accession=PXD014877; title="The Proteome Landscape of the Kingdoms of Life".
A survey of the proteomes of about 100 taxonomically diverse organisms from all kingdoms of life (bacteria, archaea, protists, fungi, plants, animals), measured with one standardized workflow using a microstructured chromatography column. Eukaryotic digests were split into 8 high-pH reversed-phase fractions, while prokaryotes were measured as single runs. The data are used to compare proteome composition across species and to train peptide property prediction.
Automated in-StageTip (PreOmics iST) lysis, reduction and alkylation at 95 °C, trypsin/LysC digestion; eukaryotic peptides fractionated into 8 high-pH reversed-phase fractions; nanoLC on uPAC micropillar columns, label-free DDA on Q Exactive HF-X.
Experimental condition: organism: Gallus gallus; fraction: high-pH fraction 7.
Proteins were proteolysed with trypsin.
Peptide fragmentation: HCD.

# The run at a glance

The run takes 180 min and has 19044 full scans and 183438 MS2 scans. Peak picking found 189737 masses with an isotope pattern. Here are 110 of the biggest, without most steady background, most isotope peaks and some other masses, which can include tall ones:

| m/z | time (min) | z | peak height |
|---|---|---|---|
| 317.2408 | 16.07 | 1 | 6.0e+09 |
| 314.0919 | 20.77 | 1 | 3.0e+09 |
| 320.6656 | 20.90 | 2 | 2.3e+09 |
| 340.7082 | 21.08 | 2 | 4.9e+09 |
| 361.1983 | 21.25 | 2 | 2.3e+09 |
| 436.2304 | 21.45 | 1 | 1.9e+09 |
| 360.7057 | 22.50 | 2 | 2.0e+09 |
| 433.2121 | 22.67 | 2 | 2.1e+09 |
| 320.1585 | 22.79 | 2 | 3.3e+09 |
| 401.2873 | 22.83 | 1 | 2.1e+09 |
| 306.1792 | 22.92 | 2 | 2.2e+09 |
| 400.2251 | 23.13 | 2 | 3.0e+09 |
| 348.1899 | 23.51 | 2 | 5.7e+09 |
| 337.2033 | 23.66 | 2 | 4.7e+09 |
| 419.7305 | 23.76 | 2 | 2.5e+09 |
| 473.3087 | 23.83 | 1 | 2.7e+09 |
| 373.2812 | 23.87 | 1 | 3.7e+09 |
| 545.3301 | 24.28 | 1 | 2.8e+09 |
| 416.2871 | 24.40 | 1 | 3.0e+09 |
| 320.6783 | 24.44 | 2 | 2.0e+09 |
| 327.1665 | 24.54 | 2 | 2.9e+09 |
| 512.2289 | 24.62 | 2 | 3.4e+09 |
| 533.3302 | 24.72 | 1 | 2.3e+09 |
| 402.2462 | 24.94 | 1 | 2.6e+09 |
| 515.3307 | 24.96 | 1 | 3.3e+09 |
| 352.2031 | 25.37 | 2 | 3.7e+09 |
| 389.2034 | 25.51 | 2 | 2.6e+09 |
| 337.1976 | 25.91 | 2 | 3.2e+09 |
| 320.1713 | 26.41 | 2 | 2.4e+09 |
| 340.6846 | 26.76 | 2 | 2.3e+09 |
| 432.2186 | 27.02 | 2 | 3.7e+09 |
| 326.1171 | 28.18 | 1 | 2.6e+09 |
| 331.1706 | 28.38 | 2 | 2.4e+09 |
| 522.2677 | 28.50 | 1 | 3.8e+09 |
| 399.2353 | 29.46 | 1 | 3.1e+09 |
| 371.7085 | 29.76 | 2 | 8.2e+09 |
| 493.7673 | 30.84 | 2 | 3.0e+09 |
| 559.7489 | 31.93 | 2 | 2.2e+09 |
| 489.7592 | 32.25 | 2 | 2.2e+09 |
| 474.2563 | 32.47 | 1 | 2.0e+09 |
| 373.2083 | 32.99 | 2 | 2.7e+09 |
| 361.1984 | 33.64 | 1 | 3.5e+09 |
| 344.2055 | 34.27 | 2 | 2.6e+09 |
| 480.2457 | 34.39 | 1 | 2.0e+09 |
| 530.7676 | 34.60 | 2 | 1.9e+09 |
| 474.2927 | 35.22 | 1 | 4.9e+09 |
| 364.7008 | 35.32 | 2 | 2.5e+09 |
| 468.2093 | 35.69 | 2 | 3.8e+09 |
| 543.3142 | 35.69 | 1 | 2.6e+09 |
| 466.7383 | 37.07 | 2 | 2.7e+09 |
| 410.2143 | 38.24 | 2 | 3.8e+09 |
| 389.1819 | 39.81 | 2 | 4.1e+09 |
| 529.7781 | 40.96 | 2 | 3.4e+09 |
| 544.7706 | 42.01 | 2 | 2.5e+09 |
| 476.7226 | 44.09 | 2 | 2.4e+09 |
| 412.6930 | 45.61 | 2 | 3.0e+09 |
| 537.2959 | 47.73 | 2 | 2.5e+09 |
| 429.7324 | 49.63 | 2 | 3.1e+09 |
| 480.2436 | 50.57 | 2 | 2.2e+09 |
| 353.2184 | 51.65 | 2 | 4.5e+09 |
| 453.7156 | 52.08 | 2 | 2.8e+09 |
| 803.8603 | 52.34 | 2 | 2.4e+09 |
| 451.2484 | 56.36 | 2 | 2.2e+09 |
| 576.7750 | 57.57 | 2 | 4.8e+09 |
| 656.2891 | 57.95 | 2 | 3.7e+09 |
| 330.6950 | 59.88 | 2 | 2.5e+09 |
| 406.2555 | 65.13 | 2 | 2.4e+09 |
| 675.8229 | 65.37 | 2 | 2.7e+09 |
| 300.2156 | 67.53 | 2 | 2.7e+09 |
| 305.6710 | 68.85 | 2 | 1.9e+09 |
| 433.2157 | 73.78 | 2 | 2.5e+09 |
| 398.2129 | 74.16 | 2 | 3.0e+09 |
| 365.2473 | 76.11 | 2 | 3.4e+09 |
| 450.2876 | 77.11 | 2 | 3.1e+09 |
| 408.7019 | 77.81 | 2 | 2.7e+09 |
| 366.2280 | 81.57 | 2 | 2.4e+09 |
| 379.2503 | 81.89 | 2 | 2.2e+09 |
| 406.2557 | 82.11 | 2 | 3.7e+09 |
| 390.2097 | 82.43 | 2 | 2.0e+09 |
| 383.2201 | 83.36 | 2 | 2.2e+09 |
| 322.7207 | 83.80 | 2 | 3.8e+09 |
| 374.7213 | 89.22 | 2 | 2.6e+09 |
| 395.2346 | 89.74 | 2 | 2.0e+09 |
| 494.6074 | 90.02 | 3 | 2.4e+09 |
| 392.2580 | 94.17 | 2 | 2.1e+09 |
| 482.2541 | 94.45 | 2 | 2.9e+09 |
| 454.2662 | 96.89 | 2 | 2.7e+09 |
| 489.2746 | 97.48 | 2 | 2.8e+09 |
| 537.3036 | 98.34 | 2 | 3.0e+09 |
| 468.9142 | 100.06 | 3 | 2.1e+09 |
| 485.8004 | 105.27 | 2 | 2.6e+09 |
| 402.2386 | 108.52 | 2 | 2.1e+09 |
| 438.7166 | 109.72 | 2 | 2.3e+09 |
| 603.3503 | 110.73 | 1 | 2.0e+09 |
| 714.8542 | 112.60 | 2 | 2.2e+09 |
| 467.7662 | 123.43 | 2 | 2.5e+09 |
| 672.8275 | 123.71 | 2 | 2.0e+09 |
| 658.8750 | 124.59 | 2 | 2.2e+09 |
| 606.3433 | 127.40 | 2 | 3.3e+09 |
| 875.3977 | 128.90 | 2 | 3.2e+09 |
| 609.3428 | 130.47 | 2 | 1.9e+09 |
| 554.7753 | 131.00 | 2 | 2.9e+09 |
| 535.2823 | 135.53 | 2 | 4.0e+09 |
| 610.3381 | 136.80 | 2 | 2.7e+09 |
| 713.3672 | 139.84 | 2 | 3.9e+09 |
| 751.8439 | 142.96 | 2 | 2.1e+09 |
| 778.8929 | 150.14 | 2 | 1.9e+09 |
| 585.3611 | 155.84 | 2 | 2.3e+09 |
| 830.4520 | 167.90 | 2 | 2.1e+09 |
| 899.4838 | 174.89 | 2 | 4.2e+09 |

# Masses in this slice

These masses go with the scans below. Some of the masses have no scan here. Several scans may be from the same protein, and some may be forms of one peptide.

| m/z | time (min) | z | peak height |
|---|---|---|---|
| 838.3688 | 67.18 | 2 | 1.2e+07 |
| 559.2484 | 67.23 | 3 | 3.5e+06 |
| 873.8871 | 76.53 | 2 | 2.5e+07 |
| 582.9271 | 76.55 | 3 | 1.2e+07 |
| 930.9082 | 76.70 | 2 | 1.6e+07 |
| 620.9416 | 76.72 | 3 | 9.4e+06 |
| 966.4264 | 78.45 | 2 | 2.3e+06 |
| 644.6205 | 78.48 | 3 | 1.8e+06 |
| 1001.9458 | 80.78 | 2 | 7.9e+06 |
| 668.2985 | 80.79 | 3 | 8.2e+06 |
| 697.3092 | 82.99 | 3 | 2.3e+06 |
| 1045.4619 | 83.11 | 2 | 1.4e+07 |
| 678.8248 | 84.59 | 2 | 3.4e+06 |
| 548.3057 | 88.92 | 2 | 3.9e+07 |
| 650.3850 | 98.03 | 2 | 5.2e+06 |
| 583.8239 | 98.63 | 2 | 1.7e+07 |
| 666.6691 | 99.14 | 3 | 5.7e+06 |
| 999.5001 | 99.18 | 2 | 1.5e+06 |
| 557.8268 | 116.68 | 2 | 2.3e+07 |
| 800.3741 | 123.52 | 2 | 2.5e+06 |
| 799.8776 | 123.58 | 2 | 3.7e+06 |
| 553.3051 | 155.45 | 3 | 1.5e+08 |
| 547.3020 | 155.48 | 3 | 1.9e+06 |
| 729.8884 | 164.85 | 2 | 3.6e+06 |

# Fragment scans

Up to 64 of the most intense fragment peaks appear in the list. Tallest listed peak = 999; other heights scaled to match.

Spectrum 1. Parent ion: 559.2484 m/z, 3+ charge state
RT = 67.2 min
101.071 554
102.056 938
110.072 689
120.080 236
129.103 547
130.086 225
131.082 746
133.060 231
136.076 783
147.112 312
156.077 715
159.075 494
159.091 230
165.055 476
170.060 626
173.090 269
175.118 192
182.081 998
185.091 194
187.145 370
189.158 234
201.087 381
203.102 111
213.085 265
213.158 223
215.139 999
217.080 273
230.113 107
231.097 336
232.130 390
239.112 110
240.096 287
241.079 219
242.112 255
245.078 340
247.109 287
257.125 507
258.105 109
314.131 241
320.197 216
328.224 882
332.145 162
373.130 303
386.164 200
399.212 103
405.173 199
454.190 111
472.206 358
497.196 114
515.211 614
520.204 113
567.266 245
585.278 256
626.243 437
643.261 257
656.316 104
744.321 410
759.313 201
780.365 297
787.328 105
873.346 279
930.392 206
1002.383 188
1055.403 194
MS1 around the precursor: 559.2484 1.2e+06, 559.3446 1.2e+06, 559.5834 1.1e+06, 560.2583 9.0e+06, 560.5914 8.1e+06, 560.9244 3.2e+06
Likeliest peptide: SATETIAEETQEETH
Conf.: 0.99
From: Tumor protein D52 (TPD52, A0A8V0XME1)
Assignments: {"101.071": "imm. Q", "102.056": "imm. E", "110.072": "imm. H", "131.082": "a2", "156.077": "y1", "159.075": "b2", "232.130": "a3", "239.112": "y2-H2O", "242.112": "b3-H2O", "257.125": "y2", "258.105": "y4(2+)", "314.131": "int TET-H2O", "332.145": "int TET", "386.164": "y3", "472.206": "b5-H2O", "497.196": "y4-H2O", "515.211": "y4", "585.278": "b6-H2O", "626.243": "y5-NH3", "643.261": "y5", "656.316": "b7-H2O", "744.321": "y6", "873.346": "y7", "1002.383": "y8", "1055.403": "y9-H2O"}

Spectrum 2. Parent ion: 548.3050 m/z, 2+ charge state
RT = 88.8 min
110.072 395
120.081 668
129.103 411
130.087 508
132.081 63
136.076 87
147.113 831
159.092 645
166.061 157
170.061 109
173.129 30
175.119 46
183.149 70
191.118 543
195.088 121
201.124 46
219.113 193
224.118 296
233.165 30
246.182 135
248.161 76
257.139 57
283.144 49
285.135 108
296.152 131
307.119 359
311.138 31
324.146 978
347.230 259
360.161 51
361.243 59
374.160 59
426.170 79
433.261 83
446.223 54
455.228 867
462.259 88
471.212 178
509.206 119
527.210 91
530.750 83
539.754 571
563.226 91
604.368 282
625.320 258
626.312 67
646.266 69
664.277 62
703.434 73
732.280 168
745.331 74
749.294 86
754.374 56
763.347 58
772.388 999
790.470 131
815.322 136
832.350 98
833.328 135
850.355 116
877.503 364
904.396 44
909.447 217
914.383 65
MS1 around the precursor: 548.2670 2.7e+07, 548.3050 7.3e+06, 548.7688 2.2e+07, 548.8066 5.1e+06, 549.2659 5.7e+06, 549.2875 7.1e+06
Likeliest peptide: AFSSVGSVITK
Conf.: 0.99
From: Tumor protein D52 (TPD52, A0A8V0XME1)
Assignments: {"120.081": "imm. F", "129.103": "y1-H2O", "130.087": "y1-NH3", "147.113": "y1", "191.118": "a2", "219.113": "b2", "248.161": "y2", "361.243": "y3", "604.368": "y6", "703.434": "y7", "790.470": "y8", "877.503": "y9"}

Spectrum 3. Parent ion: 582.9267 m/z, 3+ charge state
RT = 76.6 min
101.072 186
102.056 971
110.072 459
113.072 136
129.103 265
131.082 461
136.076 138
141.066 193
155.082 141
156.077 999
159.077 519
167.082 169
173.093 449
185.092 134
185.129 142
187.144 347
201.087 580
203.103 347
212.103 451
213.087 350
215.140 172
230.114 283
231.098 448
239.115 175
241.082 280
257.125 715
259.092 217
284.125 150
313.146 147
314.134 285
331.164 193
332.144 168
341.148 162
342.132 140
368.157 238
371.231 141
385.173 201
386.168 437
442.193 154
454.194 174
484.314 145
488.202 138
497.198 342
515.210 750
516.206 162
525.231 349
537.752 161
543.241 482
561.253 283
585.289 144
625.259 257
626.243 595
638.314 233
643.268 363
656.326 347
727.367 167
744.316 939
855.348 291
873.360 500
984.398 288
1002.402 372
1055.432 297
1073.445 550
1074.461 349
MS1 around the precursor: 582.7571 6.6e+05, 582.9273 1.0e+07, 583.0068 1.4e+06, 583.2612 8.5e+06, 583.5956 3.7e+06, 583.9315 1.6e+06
Against scan 1, this peptide measures about 71.03 Da heavier. The peaks in common include scan 1's y1, y2, y3, y4, y5, y6, y7 and y8. Shifted by that mass: scan 1's b2 to 230.114 (b3 here).
Likeliest peptide: ASATETIAEETQEETH
Conf.: 0.99
From: Tumor protein D52 (TPD52, A0A8V0XME1)
Assignments: {"101.072": "imm. Q", "102.056": "imm. E", "110.072": "imm. H", "131.082": "a2", "141.066": "b2-H2O", "155.082": "int AT-H2O", "156.077": "y1", "159.077": "b2", "173.093": "int AT", "185.129": "int IA", "187.144": "int TI-CO", "201.087": "int AE", "203.103": "int TE-CO", "212.103": "b3-H2O", "213.087": "int TE-H2O", "215.140": "int TI", "230.114": "b3", "231.098": "int TE", "239.115": "y2-H2O", "241.082": "int EE-H2O", "257.125": "y2", "259.092": "int EE", "314.134": "int TET-H2O", "331.164": "b4", "332.144": "int TET", "368.157": "y3-H2O", "386.168": "y3", "442.193": "b5-H2O", "488.202": "int EETQ", "497.198": "y4-H2O", "515.210": "y4", "543.241": "b6-H2O", "561.253": "b6", "625.259": "y5-H2O", "626.243": "y5-NH3", "643.268": "y5", "656.326": "b7-H2O", "727.367": "b8-H2O", "744.316": "y6", "855.348": "y7-H2O", "873.360": "y7", "984.398": "y8-H2O", "1002.402": "y8", "1055.432": "y9-H2O", "1073.445": "y9"}

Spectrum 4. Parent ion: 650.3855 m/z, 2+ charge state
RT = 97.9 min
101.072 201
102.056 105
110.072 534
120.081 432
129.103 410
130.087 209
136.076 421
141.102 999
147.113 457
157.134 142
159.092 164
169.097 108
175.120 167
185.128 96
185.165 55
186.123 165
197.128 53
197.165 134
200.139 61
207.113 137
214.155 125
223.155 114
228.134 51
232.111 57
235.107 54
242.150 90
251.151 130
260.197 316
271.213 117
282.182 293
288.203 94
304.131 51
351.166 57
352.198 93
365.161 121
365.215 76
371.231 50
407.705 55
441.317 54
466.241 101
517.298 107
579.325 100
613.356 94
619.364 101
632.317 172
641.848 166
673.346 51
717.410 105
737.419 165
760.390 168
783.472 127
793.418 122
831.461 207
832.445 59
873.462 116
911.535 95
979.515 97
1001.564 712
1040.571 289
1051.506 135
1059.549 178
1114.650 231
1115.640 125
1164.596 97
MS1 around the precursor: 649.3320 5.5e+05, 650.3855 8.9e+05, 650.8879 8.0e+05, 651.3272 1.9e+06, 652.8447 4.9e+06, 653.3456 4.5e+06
Likeliest peptide: K[+57.0215]LGINSLQELK
Conf.: 0.80
Other possibilities: [+57.0215]-KLGINSLQELK, probability 0.10
From: Tumor protein D52 (TPD52, A0A8V0XME1)
Assignments, assuming the first: {"101.072": "imm. Q", "102.056": "imm. E", "129.103": "y1-H2O", "130.087": "y1-NH3", "147.113": "y1", "260.197": "y2", "271.213": "a2", "282.182": "b2-NH3", "371.231": "y3-H2O", "517.298": "y4", "613.356": "y5-NH3", "717.410": "y6", "783.472": "b7", "831.461": "y7", "911.535": "b8", "1001.564": "y9", "1040.571": "b9", "1114.650": "y10"}

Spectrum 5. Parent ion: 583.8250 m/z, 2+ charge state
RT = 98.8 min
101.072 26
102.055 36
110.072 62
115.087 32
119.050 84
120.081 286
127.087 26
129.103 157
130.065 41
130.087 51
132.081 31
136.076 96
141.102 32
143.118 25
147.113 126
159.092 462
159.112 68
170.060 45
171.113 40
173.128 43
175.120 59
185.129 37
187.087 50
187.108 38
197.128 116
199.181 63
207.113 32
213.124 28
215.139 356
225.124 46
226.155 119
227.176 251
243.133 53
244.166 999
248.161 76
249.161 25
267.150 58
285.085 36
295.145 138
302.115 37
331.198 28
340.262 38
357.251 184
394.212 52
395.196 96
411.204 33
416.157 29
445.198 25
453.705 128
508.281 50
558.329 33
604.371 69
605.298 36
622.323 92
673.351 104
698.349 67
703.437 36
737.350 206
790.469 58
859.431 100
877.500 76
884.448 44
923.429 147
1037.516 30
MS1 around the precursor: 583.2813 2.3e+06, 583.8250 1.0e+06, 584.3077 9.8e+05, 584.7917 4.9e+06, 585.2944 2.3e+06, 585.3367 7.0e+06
Against scan 2, the neutral mass is about 71.04 Da heavier. The peaks in common include that scan's y1, y2, y6, y7, y8 and y9.
Likeliest peptide: AAFSSVGSVITK
Conf.: 0.90
From: Tumor protein D52 (TPD52, A0A8V0XME1)
Assignments: {"115.087": "a2", "120.081": "imm. F", "129.103": "y1-H2O", "130.087": "y1-NH3", "147.113": "y1", "248.161": "y2", "604.371": "y6", "703.437": "y7", "790.469": "y8", "877.500": "y9"}

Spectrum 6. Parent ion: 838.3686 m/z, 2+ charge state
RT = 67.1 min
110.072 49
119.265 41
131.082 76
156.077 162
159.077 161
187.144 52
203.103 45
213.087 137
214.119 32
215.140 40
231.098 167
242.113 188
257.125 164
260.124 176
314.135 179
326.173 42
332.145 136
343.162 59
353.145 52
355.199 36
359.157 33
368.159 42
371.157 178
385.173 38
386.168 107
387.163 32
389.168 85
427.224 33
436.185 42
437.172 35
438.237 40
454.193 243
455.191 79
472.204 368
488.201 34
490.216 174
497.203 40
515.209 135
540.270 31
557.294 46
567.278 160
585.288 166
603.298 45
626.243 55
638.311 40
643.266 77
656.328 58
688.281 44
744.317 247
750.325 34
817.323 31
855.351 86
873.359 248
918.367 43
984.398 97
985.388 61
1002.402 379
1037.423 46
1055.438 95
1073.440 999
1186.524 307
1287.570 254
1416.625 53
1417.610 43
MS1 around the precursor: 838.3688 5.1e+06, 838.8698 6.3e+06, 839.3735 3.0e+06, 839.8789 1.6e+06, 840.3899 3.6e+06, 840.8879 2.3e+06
The same neutral mass as scan 1, in a different charge state and at about the same time. Shared peaks include that scan's y1, y2, y3, y4, y5, y6, y7 and y8.
Likeliest peptide: SATETIAEETQEETH
Conf.: 0.99
From: Tumor protein D52 (TPD52, A0A8V0XME1)
Assignments: {"110.072": "imm. H", "131.082": "a2", "156.077": "y1", "159.077": "b2", "187.144": "int TI-CO", "203.103": "int TE-CO", "213.087": "int TE-H2O", "215.140": "int TI", "231.098": "int TE", "242.113": "b3-H2O", "257.125": "y2", "260.124": "b3", "314.135": "int TET-H2O", "332.145": "int TET", "359.157": "int ETQ", "368.159": "y3-H2O", "371.157": "b4-H2O", "386.168": "y3", "389.168": "b4", "472.204": "b5-H2O", "488.201": "int EETQ", "490.216": "b5", "497.203": "y4-H2O", "515.209": "y4", "585.288": "b6-H2O", "603.298": "b6", "626.243": "y5-NH3", "643.266": "y5", "656.328": "b7-H2O", "744.317": "y6", "750.325": "y13-H2O(2+)", "855.351": "y7-H2O", "873.359": "y7", "984.398": "y8-H2O", "1002.402": "y8", "1055.438": "y9-H2O", "1073.440": "y9", "1186.524": "y10", "1287.570": "y11", "1416.625": "y12"}

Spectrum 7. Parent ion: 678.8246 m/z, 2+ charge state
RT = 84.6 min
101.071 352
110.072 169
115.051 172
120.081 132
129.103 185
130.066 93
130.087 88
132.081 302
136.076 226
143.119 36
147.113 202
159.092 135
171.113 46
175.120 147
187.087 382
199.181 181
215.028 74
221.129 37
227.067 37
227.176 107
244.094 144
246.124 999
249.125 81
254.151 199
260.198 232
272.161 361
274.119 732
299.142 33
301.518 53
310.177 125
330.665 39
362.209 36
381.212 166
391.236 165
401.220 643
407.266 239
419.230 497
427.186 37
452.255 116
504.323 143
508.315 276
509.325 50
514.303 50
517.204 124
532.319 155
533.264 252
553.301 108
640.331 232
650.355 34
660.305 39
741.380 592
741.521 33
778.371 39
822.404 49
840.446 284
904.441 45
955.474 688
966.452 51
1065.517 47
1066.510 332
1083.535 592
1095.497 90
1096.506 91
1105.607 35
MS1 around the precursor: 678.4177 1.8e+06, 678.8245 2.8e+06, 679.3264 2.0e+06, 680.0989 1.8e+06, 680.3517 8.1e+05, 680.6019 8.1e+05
Likeliest peptide: SWQDVTSTAAYK
Conf.: 0.99
From: Tumor protein D52 (TPD52, A0A8V0XME1)
Assignments: {"101.071": "imm. Q", "129.103": "y1-H2O", "130.087": "y1-NH3", "136.076": "imm. Y", "147.113": "y1", "159.092": "imm. W", "244.094": "int QD", "246.124": "a2", "274.119": "b2", "310.177": "y2", "381.212": "y3", "452.255": "y4", "517.204": "b4", "533.264": "y10-H2O(2+)", "553.301": "y5", "640.331": "y6", "741.380": "y7", "840.446": "y8", "955.474": "y9", "1065.517": "y10-H2O", "1066.510": "y10-NH3", "1083.535": "y10"}

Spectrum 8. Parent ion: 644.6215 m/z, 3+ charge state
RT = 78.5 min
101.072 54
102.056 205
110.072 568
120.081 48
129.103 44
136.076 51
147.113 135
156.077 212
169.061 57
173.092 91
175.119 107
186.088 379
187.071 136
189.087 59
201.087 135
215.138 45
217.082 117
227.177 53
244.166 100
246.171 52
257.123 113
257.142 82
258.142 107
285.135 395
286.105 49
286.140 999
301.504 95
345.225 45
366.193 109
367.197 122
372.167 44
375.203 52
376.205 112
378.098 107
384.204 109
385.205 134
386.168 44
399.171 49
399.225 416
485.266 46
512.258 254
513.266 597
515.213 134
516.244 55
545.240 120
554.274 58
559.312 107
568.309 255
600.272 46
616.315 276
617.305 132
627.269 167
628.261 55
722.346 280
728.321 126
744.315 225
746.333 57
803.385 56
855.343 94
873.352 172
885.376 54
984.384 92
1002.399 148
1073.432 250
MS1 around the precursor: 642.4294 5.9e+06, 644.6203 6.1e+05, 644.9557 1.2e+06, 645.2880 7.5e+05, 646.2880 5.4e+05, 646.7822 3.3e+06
Compared with scan 3, the neutral mass is about 185.08 Da heavier. Shared peaks include that scan's y1, y3, y4, y6, y7, y8 and y9. Shifted by that mass: that scan's b4 to 516.244 (b6 here), b6 to 746.333 (b8 here).
Likeliest peptide: ANASATETIAEETQEETH
Conf.: 0.99
From: Tumor protein D52 (TPD52, A0A8V0XME1)
Assignments: {"101.072": "imm. Q", "102.056": "imm. E", "110.072": "imm. H", "156.077": "y1", "169.061": "b2-NH3", "186.088": "b2", "257.123": "b3", "386.168": "y3", "515.213": "y4", "516.244": "b6", "627.269": "b7-H2O", "628.261": "b7-NH3", "728.321": "b8-H2O", "744.315": "y6", "746.333": "b8", "855.343": "y7-H2O", "873.352": "y7", "984.384": "y8-H2O", "1002.399": "y8", "1073.432": "y9"}

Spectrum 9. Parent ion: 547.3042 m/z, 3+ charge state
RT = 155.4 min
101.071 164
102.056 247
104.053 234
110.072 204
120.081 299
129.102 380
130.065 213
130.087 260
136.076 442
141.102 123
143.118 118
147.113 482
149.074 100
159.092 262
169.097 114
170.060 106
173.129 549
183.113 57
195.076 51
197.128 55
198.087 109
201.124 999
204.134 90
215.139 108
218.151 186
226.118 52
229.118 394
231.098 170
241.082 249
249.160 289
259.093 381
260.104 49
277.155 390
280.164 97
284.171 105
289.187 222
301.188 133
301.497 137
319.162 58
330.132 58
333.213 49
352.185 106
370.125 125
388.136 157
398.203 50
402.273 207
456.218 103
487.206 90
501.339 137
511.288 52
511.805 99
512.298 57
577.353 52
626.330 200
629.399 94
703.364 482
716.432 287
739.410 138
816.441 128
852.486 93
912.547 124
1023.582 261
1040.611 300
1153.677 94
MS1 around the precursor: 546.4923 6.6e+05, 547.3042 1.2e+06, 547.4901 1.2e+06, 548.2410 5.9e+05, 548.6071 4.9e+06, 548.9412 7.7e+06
Likeliest peptide: VEEEIQT[-18.0106]LSQVLAAK
Conf.: 0.85
From: Tumor protein D52 (TPD52, A0A8V0XME1)
Assignments: {"101.071": "imm. Q", "102.056": "imm. E", "129.102": "y1-H2O", "130.087": "y1-NH3", "147.113": "y1", "201.124": "a2", "218.151": "y2", "229.118": "b2", "289.187": "y3", "370.125": "int EEE-H2O", "388.136": "int EEE", "402.273": "y4", "487.206": "b4", "501.339": "y5", "511.805": "y10-H2O(2+)", "512.298": "y10-NH3(2+)", "577.353": "y11(2+)", "629.399": "y6", "716.432": "y7", "912.547": "y9", "1023.582": "y10-NH3", "1040.611": "y10", "1153.677": "y11"}

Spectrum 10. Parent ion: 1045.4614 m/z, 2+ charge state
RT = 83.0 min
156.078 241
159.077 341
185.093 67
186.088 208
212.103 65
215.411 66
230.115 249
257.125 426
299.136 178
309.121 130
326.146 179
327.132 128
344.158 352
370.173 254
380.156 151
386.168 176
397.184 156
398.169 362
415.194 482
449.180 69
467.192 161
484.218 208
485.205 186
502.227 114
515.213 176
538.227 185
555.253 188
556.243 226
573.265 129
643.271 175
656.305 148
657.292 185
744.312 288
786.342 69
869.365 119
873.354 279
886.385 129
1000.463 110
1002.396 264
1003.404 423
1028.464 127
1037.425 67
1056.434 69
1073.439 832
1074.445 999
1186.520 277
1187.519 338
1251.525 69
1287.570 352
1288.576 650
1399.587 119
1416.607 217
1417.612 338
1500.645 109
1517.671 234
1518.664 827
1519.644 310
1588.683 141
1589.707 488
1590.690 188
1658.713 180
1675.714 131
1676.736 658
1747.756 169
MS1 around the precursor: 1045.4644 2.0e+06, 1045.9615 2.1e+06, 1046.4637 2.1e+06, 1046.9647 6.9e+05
Relative to scan 8, the neutral mass is about 158.07 Da heavier. Shared peaks include scan 8's y1, y3, y4, y6, y7, y8 and y9. Shifted by that mass: scan 8's b2 to 344.158 (b4 here), b3 to 415.194 (b5 here).
Likeliest peptide: SAANASATETIAEETQEETH
Conf.: 0.99
From: Tumor protein D52 (TPD52, A0A8V0XME1)
Assignments: {"156.078": "y1", "159.077": "b2", "186.088": "int AN", "212.103": "b3-H2O", "230.115": "b3", "257.125": "y2", "326.146": "b4-H2O", "327.132": "b4-NH3", "344.158": "b4", "386.168": "y3", "397.184": "b5-H2O", "398.169": "b5-NH3", "415.194": "b5", "484.218": "b6-H2O", "485.205": "b6-NH3", "502.227": "b6", "515.213": "y4", "555.253": "b7-H2O", "556.243": "b7-NH3", "573.265": "b7", "643.271": "y5", "656.305": "b8-H2O", "657.292": "b8-NH3", "744.312": "y6", "786.342": "b9-NH3", "873.354": "y7", "886.385": "b10-H2O", "1000.463": "b11-NH3", "1002.396": "y8", "1073.439": "y9", "1074.445": "y9+i", "1186.520": "y10", "1187.519": "y10+i", "1287.570": "y11", "1399.587": "y12-NH3", "1416.607": "y12", "1417.612": "y12+i", "1500.645": "y13-NH3", "1517.671": "y13", "1588.683": "y14", "1658.713": "y15-NH3", "1675.714": "y15"}

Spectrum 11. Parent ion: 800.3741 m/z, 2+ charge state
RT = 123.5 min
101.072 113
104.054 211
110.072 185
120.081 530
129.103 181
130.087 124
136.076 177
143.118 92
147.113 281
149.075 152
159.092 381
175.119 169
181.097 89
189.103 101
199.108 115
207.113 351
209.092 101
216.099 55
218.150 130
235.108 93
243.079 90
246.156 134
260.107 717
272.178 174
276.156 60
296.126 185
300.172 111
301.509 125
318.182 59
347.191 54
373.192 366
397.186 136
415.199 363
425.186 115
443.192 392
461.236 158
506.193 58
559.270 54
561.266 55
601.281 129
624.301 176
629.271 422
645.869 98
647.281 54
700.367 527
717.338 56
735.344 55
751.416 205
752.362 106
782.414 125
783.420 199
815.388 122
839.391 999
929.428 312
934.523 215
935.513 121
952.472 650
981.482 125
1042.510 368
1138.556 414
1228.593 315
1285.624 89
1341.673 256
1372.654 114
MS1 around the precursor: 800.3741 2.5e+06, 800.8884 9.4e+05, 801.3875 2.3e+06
Likeliest peptide: EPSFWISQYNEAK with an M+1 precursor
Conf.: 0.90
From: NSE3 homolog, SMC5-SMC6 complex component (NSMCE3, A0A8V0X2V8)
Assignments: {"101.072": "imm. Q", "120.081": "imm. F", "129.103": "y1-H2O", "130.087": "y1-NH3", "136.076": "imm. Y", "147.113": "y1", "159.092": "imm. W", "199.108": "a2", "207.113": "int SF-CO", "209.092": "b2-H2O", "216.099": "int SQ", "218.150": "y2", "235.108": "int SF", "272.178": "int WI-CO", "296.126": "b3-H2O", "300.172": "int WI", "347.191": "y3", "443.192": "b4-H2O", "461.236": "y4", "561.266": "y9-NH3(2+)", "624.301": "y5", "629.271": "b5-H2O", "647.281": "b5", "752.362": "y6", "839.391": "y7", "952.472": "y8", "1138.556": "y9", "1285.624": "y10", "1372.654": "y11"}

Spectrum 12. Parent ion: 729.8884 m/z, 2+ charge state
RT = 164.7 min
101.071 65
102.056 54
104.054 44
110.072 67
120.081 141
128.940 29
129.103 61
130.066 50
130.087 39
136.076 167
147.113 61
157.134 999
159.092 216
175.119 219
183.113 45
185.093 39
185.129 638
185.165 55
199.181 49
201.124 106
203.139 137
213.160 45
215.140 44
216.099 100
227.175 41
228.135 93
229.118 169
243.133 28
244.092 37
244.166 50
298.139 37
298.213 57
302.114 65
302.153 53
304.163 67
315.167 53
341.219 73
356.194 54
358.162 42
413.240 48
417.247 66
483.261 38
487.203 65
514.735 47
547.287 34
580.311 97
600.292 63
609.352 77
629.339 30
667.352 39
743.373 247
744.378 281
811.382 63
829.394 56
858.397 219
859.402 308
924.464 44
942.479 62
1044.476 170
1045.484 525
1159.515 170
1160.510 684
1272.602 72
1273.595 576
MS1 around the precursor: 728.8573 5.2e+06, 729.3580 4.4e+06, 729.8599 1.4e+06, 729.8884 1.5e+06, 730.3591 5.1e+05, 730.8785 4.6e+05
Likeliest peptide: VEEEIQTLSQVLA
Conf.: 0.90
From: Tumor protein D52 (TPD52, A0A8V0XME1)
Assignments: {"101.071": "imm. Q", "102.056": "imm. E", "185.129": "y2-H2O", "201.124": "a2", "203.139": "y2", "229.118": "b2", "358.162": "b3", "413.240": "y4-NH3", "487.203": "b4", "600.292": "b5", "811.382": "b7-H2O", "829.394": "b7", "924.464": "b8-H2O", "942.479": "b8"}

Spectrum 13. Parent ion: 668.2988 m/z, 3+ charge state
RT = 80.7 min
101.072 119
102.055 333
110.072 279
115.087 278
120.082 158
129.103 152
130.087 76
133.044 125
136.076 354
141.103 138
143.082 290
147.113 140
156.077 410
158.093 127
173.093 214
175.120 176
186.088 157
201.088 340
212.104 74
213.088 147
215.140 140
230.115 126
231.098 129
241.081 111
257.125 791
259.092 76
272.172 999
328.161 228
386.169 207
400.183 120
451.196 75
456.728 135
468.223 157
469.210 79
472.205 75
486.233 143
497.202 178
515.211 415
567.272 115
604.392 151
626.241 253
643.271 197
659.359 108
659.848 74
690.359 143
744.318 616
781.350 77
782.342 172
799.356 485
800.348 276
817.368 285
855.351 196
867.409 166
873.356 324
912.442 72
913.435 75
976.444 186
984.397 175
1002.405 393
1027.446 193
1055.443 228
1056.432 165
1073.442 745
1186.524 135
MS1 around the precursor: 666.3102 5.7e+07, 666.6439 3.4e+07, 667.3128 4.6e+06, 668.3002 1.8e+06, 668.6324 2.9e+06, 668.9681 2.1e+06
Relative to scan 8, the neutral mass is about 71.03 Da heavier. The peaks in common include scan 8's y1, y3, y4, y6, y7, y8 and y9. Moved by the same mass: scan 8's b2 to 257.125 (b3 here), b3 to 328.161 (b4 here), b8 to 817.368 (b9 here).
Likeliest peptide: AANASATETIAEETQEETH
Conf.: 0.99
From: Tumor protein D52 (TPD52, A0A8V0XME1)
Assignments: {"101.072": "imm. Q", "102.055": "imm. E", "110.072": "imm. H", "115.087": "a2", "143.082": "b2", "156.077": "y1", "158.093": "int AN-CO", "173.093": "int AT", "186.088": "int AN", "201.088": "int AE", "212.104": "int TQ-H2O", "213.088": "int TE-H2O", "215.140": "int TI", "230.115": "int TQ", "231.098": "int TE", "241.081": "int EE-H2O", "257.125": "b3", "259.092": "int EE", "328.161": "b4", "386.169": "y3", "468.223": "b6-H2O", "469.210": "b6-NH3", "486.233": "b6", "497.202": "y4-H2O", "515.211": "y4", "626.241": "y5-NH3", "643.271": "y5", "744.318": "y6", "799.356": "b9-H2O", "800.348": "b9-NH3", "817.368": "b9", "855.351": "y7-H2O", "873.356": "y7", "912.442": "b10-H2O", "913.435": "b10-NH3", "984.397": "y8-H2O", "1002.405": "y8", "1073.442": "y9", "1186.524": "y10"}

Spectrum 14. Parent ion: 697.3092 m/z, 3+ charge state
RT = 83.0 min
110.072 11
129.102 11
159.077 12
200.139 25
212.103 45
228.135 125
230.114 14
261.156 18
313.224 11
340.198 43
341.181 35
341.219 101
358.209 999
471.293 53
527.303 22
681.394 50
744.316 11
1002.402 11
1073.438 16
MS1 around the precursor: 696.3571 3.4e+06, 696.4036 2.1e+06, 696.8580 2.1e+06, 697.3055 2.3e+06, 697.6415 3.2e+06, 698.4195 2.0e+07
Same neutral mass as scan 10, at another charge and at about the same time. The peaks in common include that scan's b2, b3, y6, y8 and y9.
Likeliest peptide: SAANASATETIAEETQEETH
Conf.: 0.90
From: Tumor protein D52 (TPD52, A0A8V0XME1)
Assignments: {"110.072": "imm. H", "159.077": "b2", "212.103": "b3-H2O", "230.114": "b3", "744.316": "y6", "1002.402": "y8", "1073.438": "y9"}

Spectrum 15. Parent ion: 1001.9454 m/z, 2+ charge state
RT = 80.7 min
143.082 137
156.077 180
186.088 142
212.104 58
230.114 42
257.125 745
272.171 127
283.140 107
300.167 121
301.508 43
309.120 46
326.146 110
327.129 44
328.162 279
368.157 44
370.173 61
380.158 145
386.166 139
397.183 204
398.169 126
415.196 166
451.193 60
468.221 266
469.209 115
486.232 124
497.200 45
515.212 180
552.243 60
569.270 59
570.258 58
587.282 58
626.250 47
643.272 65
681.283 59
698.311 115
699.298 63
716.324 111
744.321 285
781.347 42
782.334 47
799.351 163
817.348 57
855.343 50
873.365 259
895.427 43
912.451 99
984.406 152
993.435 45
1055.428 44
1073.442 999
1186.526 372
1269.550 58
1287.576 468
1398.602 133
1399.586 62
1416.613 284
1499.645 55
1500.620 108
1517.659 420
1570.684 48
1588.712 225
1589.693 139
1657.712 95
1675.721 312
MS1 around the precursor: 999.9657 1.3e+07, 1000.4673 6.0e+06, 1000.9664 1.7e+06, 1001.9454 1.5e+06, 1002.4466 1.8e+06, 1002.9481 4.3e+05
Same neutral mass as scan 13, at another charge and at about the same time. Shared peaks include scan 13's y1, y3, y4, y5, y6, y7, y9 and y10.
Likeliest peptide: AANASATETIAEETQEETH
Conf.: 0.99
From: Tumor protein D52 (TPD52, A0A8V0XME1)
Assignments: {"143.082": "b2", "156.077": "y1", "186.088": "int AN", "212.104": "int TQ-H2O", "230.114": "int TQ", "257.125": "b3", "300.167": "a4", "328.162": "b4", "368.157": "y3-H2O", "386.166": "y3", "397.183": "b5-H2O", "398.169": "b5-NH3", "415.196": "b5", "468.221": "b6-H2O", "469.209": "b6-NH3", "486.232": "b6", "497.200": "y4-H2O", "515.212": "y4", "569.270": "b7-H2O", "570.258": "b7-NH3", "587.282": "b7", "626.250": "y5-NH3", "643.272": "y5", "698.311": "b8-H2O", "699.298": "b8-NH3", "716.324": "b8", "744.321": "y6", "799.351": "b9-H2O", "855.343": "y7-H2O", "873.365": "y7", "912.451": "b10-H2O", "984.406": "y8-H2O", "993.435": "precursor-NH3(2+)", "1055.428": "y9-H2O", "1073.442": "y9", "1186.526": "y10", "1269.550": "y11-H2O", "1287.576": "y11", "1398.602": "y12-H2O", "1399.586": "y12-NH3", "1416.613": "y12", "1499.645": "y13-H2O", "1500.620": "y13-NH3", "1517.659": "y13", "1570.684": "y14-H2O", "1588.712": "y14", "1657.712": "y15-H2O", "1675.721": "y15"}

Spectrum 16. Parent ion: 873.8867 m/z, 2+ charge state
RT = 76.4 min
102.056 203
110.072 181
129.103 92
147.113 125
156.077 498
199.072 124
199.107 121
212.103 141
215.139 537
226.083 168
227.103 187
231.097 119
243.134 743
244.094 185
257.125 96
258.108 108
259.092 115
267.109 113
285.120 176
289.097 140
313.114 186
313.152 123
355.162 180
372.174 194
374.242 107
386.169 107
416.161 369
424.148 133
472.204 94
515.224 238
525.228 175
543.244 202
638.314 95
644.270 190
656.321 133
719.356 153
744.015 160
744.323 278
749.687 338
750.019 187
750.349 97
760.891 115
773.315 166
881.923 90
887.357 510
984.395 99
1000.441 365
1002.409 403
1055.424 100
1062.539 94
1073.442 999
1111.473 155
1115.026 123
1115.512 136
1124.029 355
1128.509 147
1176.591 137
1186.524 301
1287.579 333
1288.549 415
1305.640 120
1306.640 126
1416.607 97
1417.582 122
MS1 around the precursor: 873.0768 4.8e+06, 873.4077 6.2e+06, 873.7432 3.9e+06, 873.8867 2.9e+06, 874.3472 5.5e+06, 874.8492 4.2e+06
The same neutral mass as scan 3, at another charge and at about the same time. The peaks in common include scan 3's y1, y2, y3, y6, y8 and y9.
Likeliest peptide: ASATETIAEETQEETH
Conf.: 0.99
From: Tumor protein D52 (TPD52, A0A8V0XME1)
Assignments: {"102.056": "imm. E", "110.072": "imm. H", "156.077": "y1", "212.103": "b3-H2O", "257.125": "y2", "313.152": "b4-H2O", "386.169": "y3", "543.244": "b6-H2O", "656.321": "b7-H2O", "744.323": "y6", "984.395": "y8-H2O", "1002.409": "y8", "1055.424": "y9-H2O", "1073.442": "y9", "1186.524": "y10", "1287.579": "y11", "1416.607": "y12"}

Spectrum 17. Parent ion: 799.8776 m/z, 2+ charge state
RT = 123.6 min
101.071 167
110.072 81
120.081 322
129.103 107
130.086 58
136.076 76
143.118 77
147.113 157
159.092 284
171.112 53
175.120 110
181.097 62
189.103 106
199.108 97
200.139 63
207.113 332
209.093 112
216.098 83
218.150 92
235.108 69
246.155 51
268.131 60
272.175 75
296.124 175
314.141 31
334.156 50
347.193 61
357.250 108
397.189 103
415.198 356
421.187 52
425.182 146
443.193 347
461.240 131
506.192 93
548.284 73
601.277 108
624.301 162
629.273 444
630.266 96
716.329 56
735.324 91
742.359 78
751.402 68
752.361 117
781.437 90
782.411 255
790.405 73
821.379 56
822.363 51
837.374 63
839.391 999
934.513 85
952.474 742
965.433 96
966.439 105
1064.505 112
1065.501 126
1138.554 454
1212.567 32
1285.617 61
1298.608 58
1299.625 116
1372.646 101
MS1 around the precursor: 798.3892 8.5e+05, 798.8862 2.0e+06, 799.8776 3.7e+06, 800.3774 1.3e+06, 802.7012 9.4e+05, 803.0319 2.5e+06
Likeliest peptide: EPSFWISQYNEAK
Conf.: 0.99
From: NSE3 homolog, SMC5-SMC6 complex component (NSMCE3, A0A8V0X2V8)
Assignments: {"101.071": "imm. Q", "120.081": "imm. F", "129.103": "y1-H2O", "130.086": "y1-NH3", "136.076": "imm. Y", "147.113": "y1", "159.092": "imm. W", "199.108": "a2", "200.139": "y2-H2O", "207.113": "int SF-CO", "209.093": "b2-H2O", "216.098": "int SQ", "218.150": "y2", "235.108": "int SF", "296.124": "b3-H2O", "314.141": "b3", "334.156": "int FW", "347.193": "y3", "421.187": "int SFW", "443.193": "b4-H2O", "461.240": "y4", "624.301": "y5", "629.273": "b5-H2O", "735.324": "y6-NH3", "742.359": "b6-H2O", "752.361": "y6", "821.379": "y7-H2O", "822.363": "y7-NH3", "839.391": "y7", "952.474": "y8", "1138.554": "y9", "1285.617": "y10", "1372.646": "y11"}

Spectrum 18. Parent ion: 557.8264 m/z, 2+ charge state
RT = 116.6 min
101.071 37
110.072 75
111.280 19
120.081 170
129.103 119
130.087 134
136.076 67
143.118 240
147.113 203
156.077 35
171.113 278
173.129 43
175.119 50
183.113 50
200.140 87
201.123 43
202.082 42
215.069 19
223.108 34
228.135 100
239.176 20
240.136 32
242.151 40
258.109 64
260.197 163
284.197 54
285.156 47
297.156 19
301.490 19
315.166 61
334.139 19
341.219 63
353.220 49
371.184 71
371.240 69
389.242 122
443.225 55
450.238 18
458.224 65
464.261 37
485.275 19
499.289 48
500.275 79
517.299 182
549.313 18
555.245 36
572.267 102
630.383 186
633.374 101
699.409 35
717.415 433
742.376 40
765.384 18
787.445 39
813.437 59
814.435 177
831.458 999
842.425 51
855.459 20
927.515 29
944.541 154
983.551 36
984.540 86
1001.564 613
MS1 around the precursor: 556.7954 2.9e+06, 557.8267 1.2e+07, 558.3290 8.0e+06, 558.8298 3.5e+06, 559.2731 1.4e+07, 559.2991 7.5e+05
Likeliest peptide: LGINSLQELK
Conf.: 0.99
From: Tumor protein D52 (TPD52, A0A8V0XME1)
Assignments: {"101.071": "imm. Q", "129.103": "y1-H2O", "130.087": "y1-NH3", "143.118": "a2", "147.113": "y1", "171.113": "b2", "173.129": "int SL-CO", "183.113": "int SL-H2O", "200.140": "int IN-CO", "201.123": "int SL", "202.082": "int NS", "228.135": "int IN", "242.151": "int LQ", "258.109": "int QE", "260.197": "y2", "284.197": "b3", "285.156": "int GIN", "297.156": "int INS-H2O", "315.166": "int INS", "389.242": "y3", "443.225": "int NSLQ", "458.224": "int SLQE", "464.261": "y8-NH3(2+)", "485.275": "b5", "499.289": "y4-H2O", "500.275": "y4-NH3", "517.299": "y4", "549.313": "precursor-NH3(2+)", "630.383": "y5", "699.409": "y6-H2O", "717.415": "y6", "814.435": "y7-NH3", "831.458": "y7", "855.459": "b8", "927.515": "y8-NH3", "944.541": "y8", "983.551": "y9-H2O", "984.540": "y9-NH3", "1001.564": "y9"}

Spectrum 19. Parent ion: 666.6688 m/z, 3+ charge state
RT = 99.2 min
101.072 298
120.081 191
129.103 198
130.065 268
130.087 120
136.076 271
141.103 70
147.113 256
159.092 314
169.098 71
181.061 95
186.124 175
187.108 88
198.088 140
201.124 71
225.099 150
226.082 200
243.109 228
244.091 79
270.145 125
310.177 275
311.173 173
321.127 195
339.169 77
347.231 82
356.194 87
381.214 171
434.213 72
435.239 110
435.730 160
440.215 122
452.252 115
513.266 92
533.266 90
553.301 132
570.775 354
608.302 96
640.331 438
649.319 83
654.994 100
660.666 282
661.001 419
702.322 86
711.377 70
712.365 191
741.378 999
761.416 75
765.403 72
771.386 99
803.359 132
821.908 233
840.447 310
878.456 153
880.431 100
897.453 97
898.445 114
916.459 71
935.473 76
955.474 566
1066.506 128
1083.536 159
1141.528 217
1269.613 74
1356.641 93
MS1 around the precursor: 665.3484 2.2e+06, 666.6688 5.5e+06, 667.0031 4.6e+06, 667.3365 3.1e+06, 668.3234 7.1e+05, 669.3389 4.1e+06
Against scan 7, this peptide measures about 641.35 Da heavier. Shared peaks include that scan's y3, y4, y5, y6, y7, y8, y9 and y10.
Likeliest peptide: QNITK[+57.0215]SWQDVTSTAAYK
Conf.: 0.90
From: Tumor protein D52 (TPD52, A0A8V0XME1)
Assignments: {"101.072": "a1", "129.103": "y1-H2O", "130.087": "y1-NH3", "136.076": "imm. Y", "147.113": "y1", "159.092": "imm. W", "201.124": "int VT", "225.099": "b2-H2O", "226.082": "b2-NH3", "243.109": "b2", "244.091": "int QD", "310.177": "y2", "339.169": "b3-NH3", "356.194": "b3", "381.214": "y3", "440.215": "b4-NH3", "452.252": "y4", "513.266": "b8-H2O(2+)", "533.266": "y10-H2O(2+)", "553.301": "y5", "570.775": "b9-H2O(2+)", "640.331": "y6", "660.666": "precursor-H2O(3+)", "661.001": "precursor-NH3(3+)", "711.377": "b6-H2O", "712.365": "b6-NH3", "741.378": "y7", "771.386": "y13(2+)", "821.908": "y14(2+)", "840.447": "y8", "878.456": "y15(2+)", "897.453": "b7-H2O", "898.445": "b7-NH3", "935.473": "y16(2+)", "955.474": "y9", "1066.506": "y10-NH3", "1083.536": "y10", "1141.528": "b9-NH3", "1269.613": "y11", "1356.641": "y12"}

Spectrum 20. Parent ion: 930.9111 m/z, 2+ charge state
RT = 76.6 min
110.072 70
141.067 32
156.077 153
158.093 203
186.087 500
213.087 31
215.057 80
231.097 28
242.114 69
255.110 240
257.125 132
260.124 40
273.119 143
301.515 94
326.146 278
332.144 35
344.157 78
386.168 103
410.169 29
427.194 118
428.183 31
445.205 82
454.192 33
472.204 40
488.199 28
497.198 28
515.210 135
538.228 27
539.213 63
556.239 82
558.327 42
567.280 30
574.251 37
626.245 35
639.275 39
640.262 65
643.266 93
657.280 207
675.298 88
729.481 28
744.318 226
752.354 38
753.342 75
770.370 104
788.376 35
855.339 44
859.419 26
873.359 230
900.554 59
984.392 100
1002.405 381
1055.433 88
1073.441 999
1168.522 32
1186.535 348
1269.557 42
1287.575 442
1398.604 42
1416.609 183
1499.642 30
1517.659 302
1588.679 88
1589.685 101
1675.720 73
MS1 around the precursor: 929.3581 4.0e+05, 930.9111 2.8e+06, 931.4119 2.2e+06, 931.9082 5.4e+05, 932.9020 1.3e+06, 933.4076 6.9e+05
Against scan 8, this peptide measures about 71.04 Da lighter. Shared peaks include that scan's y1, y3, y4, y6, y7, y8 and y9. Shifted by that mass: that scan's b3 to 186.087 (b2 here), b6 to 445.205 (b5 here), b8 to 675.298 (b7 here).
Likeliest peptide: NASATETIAEETQEETH
Conf.: 0.99
From: Tumor protein D52 (TPD52, A0A8V0XME1)
Assignments: {"110.072": "imm. H", "156.077": "y1", "158.093": "a2", "186.087": "b2", "213.087": "int TE-H2O", "231.097": "int TE", "242.114": "int SAT-H2O", "255.110": "b3-H2O", "257.125": "y2", "260.124": "int SAT", "273.119": "b3", "326.146": "b4-H2O", "332.144": "int TET", "344.157": "b4", "386.168": "y3", "427.194": "b5-H2O", "428.183": "b5-NH3", "445.205": "b5", "488.199": "int EETQ", "497.198": "y4-H2O", "515.210": "y4", "556.239": "b6-H2O", "574.251": "b6", "626.245": "y5-NH3", "643.266": "y5", "657.280": "b7-H2O", "675.298": "b7", "744.318": "y6", "770.370": "b8-H2O", "788.376": "b8", "855.339": "y7-H2O", "859.419": "b9", "873.359": "y7", "984.392": "y8-H2O", "1002.405": "y8", "1055.433": "y9-H2O", "1073.441": "y9", "1168.522": "y10-H2O", "1186.535": "y10", "1269.557": "y11-H2O", "1287.575": "y11", "1398.604": "y12-H2O", "1416.609": "y12", "1499.642": "y13-H2O", "1517.659": "y13", "1588.679": "y14", "1589.685": "y14+i", "1675.720": "y15"}

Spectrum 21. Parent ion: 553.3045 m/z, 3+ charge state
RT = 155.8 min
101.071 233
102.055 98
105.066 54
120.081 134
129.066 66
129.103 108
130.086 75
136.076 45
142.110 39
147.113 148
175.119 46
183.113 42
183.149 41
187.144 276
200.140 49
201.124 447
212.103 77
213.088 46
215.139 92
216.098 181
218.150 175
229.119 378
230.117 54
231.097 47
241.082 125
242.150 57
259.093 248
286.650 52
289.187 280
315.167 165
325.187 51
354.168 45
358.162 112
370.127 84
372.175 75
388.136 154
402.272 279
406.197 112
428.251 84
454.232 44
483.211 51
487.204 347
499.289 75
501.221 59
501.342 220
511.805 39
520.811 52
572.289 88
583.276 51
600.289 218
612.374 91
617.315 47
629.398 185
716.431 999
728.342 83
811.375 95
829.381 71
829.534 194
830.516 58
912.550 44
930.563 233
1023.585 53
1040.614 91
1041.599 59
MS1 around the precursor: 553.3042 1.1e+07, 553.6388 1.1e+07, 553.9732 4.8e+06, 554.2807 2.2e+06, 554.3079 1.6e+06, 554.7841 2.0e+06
Compared with scan 9, this peptide measures about 18.00 Da heavier. Shared peaks include scan 9's b4, y1, y2, y3, y4, y5, y6 and y7. Moved by the same mass: that scan's y9 to 930.563.
Likeliest peptide: VEEEIQTLSQVLAAK
Conf.: 0.99
From: Tumor protein D52 (TPD52, A0A8V0XME1)
Assignments: {"101.071": "imm. Q", "102.055": "imm. E", "129.103": "y1-H2O", "130.086": "y1-NH3", "147.113": "y1", "187.144": "int TL-CO", "200.140": "y2-H2O", "201.124": "a2", "215.139": "int TL", "216.098": "int SQ", "218.150": "y2", "229.119": "b2", "231.097": "int EE-CO", "241.082": "int EE-H2O", "242.150": "int IQ", "259.093": "int EE", "289.187": "y3", "315.167": "int SQV", "354.168": "int EEI-H2O", "358.162": "b3", "370.127": "int EEE-H2O", "372.175": "int EEI", "388.136": "int EEE", "402.272": "y4", "428.251": "int LSQV", "487.204": "b4", "501.221": "int EEEI", "501.342": "y5", "520.811": "y10-H2O(2+)", "572.289": "a5", "600.289": "b5", "612.374": "y6-NH3", "629.398": "y6", "716.431": "y7", "728.342": "b6", "912.550": "y9-H2O", "930.563": "y9", "1040.614": "y10-H2O", "1041.599": "y10-NH3"}

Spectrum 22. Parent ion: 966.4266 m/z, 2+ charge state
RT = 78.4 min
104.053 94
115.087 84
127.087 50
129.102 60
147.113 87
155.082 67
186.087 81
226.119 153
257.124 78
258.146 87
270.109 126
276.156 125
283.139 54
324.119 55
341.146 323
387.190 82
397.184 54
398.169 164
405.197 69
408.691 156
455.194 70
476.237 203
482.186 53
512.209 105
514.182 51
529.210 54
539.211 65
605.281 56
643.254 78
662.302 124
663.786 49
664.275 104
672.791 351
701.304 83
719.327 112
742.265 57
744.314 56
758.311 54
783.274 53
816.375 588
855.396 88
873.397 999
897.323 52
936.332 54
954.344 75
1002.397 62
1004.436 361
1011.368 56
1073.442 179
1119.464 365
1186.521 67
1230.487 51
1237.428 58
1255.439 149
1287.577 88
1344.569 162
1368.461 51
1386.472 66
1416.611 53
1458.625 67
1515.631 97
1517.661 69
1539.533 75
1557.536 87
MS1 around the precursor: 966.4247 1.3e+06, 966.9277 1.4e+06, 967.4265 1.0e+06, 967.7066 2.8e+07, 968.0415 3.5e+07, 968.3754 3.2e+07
Same neutral mass as scan 8, at another charge and at about the same time. Shared peaks include that scan's b2, b3, y6, y8 and y9.
Likeliest peptide: ANASATETIAEETQEETH
Conf.: 0.90
From: Tumor protein D52 (TPD52, A0A8V0XME1)
Assignments: {"186.087": "b2", "257.124": "b3", "397.184": "b5-H2O", "398.169": "b5-NH3", "744.314": "y6", "1002.397": "y8", "1073.442": "y9", "1186.521": "y10", "1287.577": "y11", "1416.611": "y12", "1517.661": "y13"}

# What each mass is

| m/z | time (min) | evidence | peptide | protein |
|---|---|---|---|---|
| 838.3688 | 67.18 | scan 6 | SATETIAEETQEETH | TPD52 |
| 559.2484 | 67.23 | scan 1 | SATETIAEETQEETH | TPD52 |
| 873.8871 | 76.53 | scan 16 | ASATETIAEETQEETH | TPD52 |
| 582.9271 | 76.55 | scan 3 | ASATETIAEETQEETH | TPD52 |
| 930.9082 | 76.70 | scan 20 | NASATETIAEETQEETH | TPD52 |
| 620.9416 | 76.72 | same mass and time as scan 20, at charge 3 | NASATETIAEETQEETH | TPD52 |
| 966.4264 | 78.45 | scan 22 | ANASATETIAEETQEETH | TPD52 |
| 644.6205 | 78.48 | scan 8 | ANASATETIAEETQEETH | TPD52 |
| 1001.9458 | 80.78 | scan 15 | AANASATETIAEETQEETH | TPD52 |
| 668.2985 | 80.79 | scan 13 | AANASATETIAEETQEETH | TPD52 |
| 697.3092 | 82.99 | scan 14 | SAANASATETIAEETQEETH | TPD52 |
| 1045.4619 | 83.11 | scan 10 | SAANASATETIAEETQEETH | TPD52 |
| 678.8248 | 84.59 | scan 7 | SWQDVTSTAAYK | TPD52 |
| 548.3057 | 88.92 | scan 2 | AFSSVGSVITK | TPD52 |
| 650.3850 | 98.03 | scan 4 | K[+57.0215]LGINSLQELK (site uncertain) | TPD52 |
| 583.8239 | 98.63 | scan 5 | AAFSSVGSVITK | TPD52 |
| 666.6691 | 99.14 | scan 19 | QNITK[+57.0215]SWQDVTSTAAYK | TPD52 |
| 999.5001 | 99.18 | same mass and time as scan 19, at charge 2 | QNITK[+57.0215]SWQDVTSTAAYK | TPD52 |
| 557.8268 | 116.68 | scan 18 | LGINSLQELK | TPD52 |
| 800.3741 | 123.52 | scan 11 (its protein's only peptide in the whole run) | EPSFWISQYNEAK with an M+1 precursor | NSMCE3 (rests on one peptide) |
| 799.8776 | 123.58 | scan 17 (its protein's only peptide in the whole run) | EPSFWISQYNEAK | NSMCE3 (rests on one peptide) |
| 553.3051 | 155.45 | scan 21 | VEEEIQTLSQVLAAK | TPD52 |
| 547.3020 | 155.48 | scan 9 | VEEEIQT[-18.0106]LSQVLAAK | TPD52 |
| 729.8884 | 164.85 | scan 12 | VEEEIQTLSQVLA | TPD52 |

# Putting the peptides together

- Scans 1, 2, 3, 4, 5, 6, 7, 8, 9, 10, 12, 13, 14, 15, 16, 18, 19, 20, 21 and 22: 14 peptides of Tumor protein D52 (TPD52, A0A8V0XME1). These scans cover residues 81-95, 105-132, 147-158 and 213-232 of its 232 residues.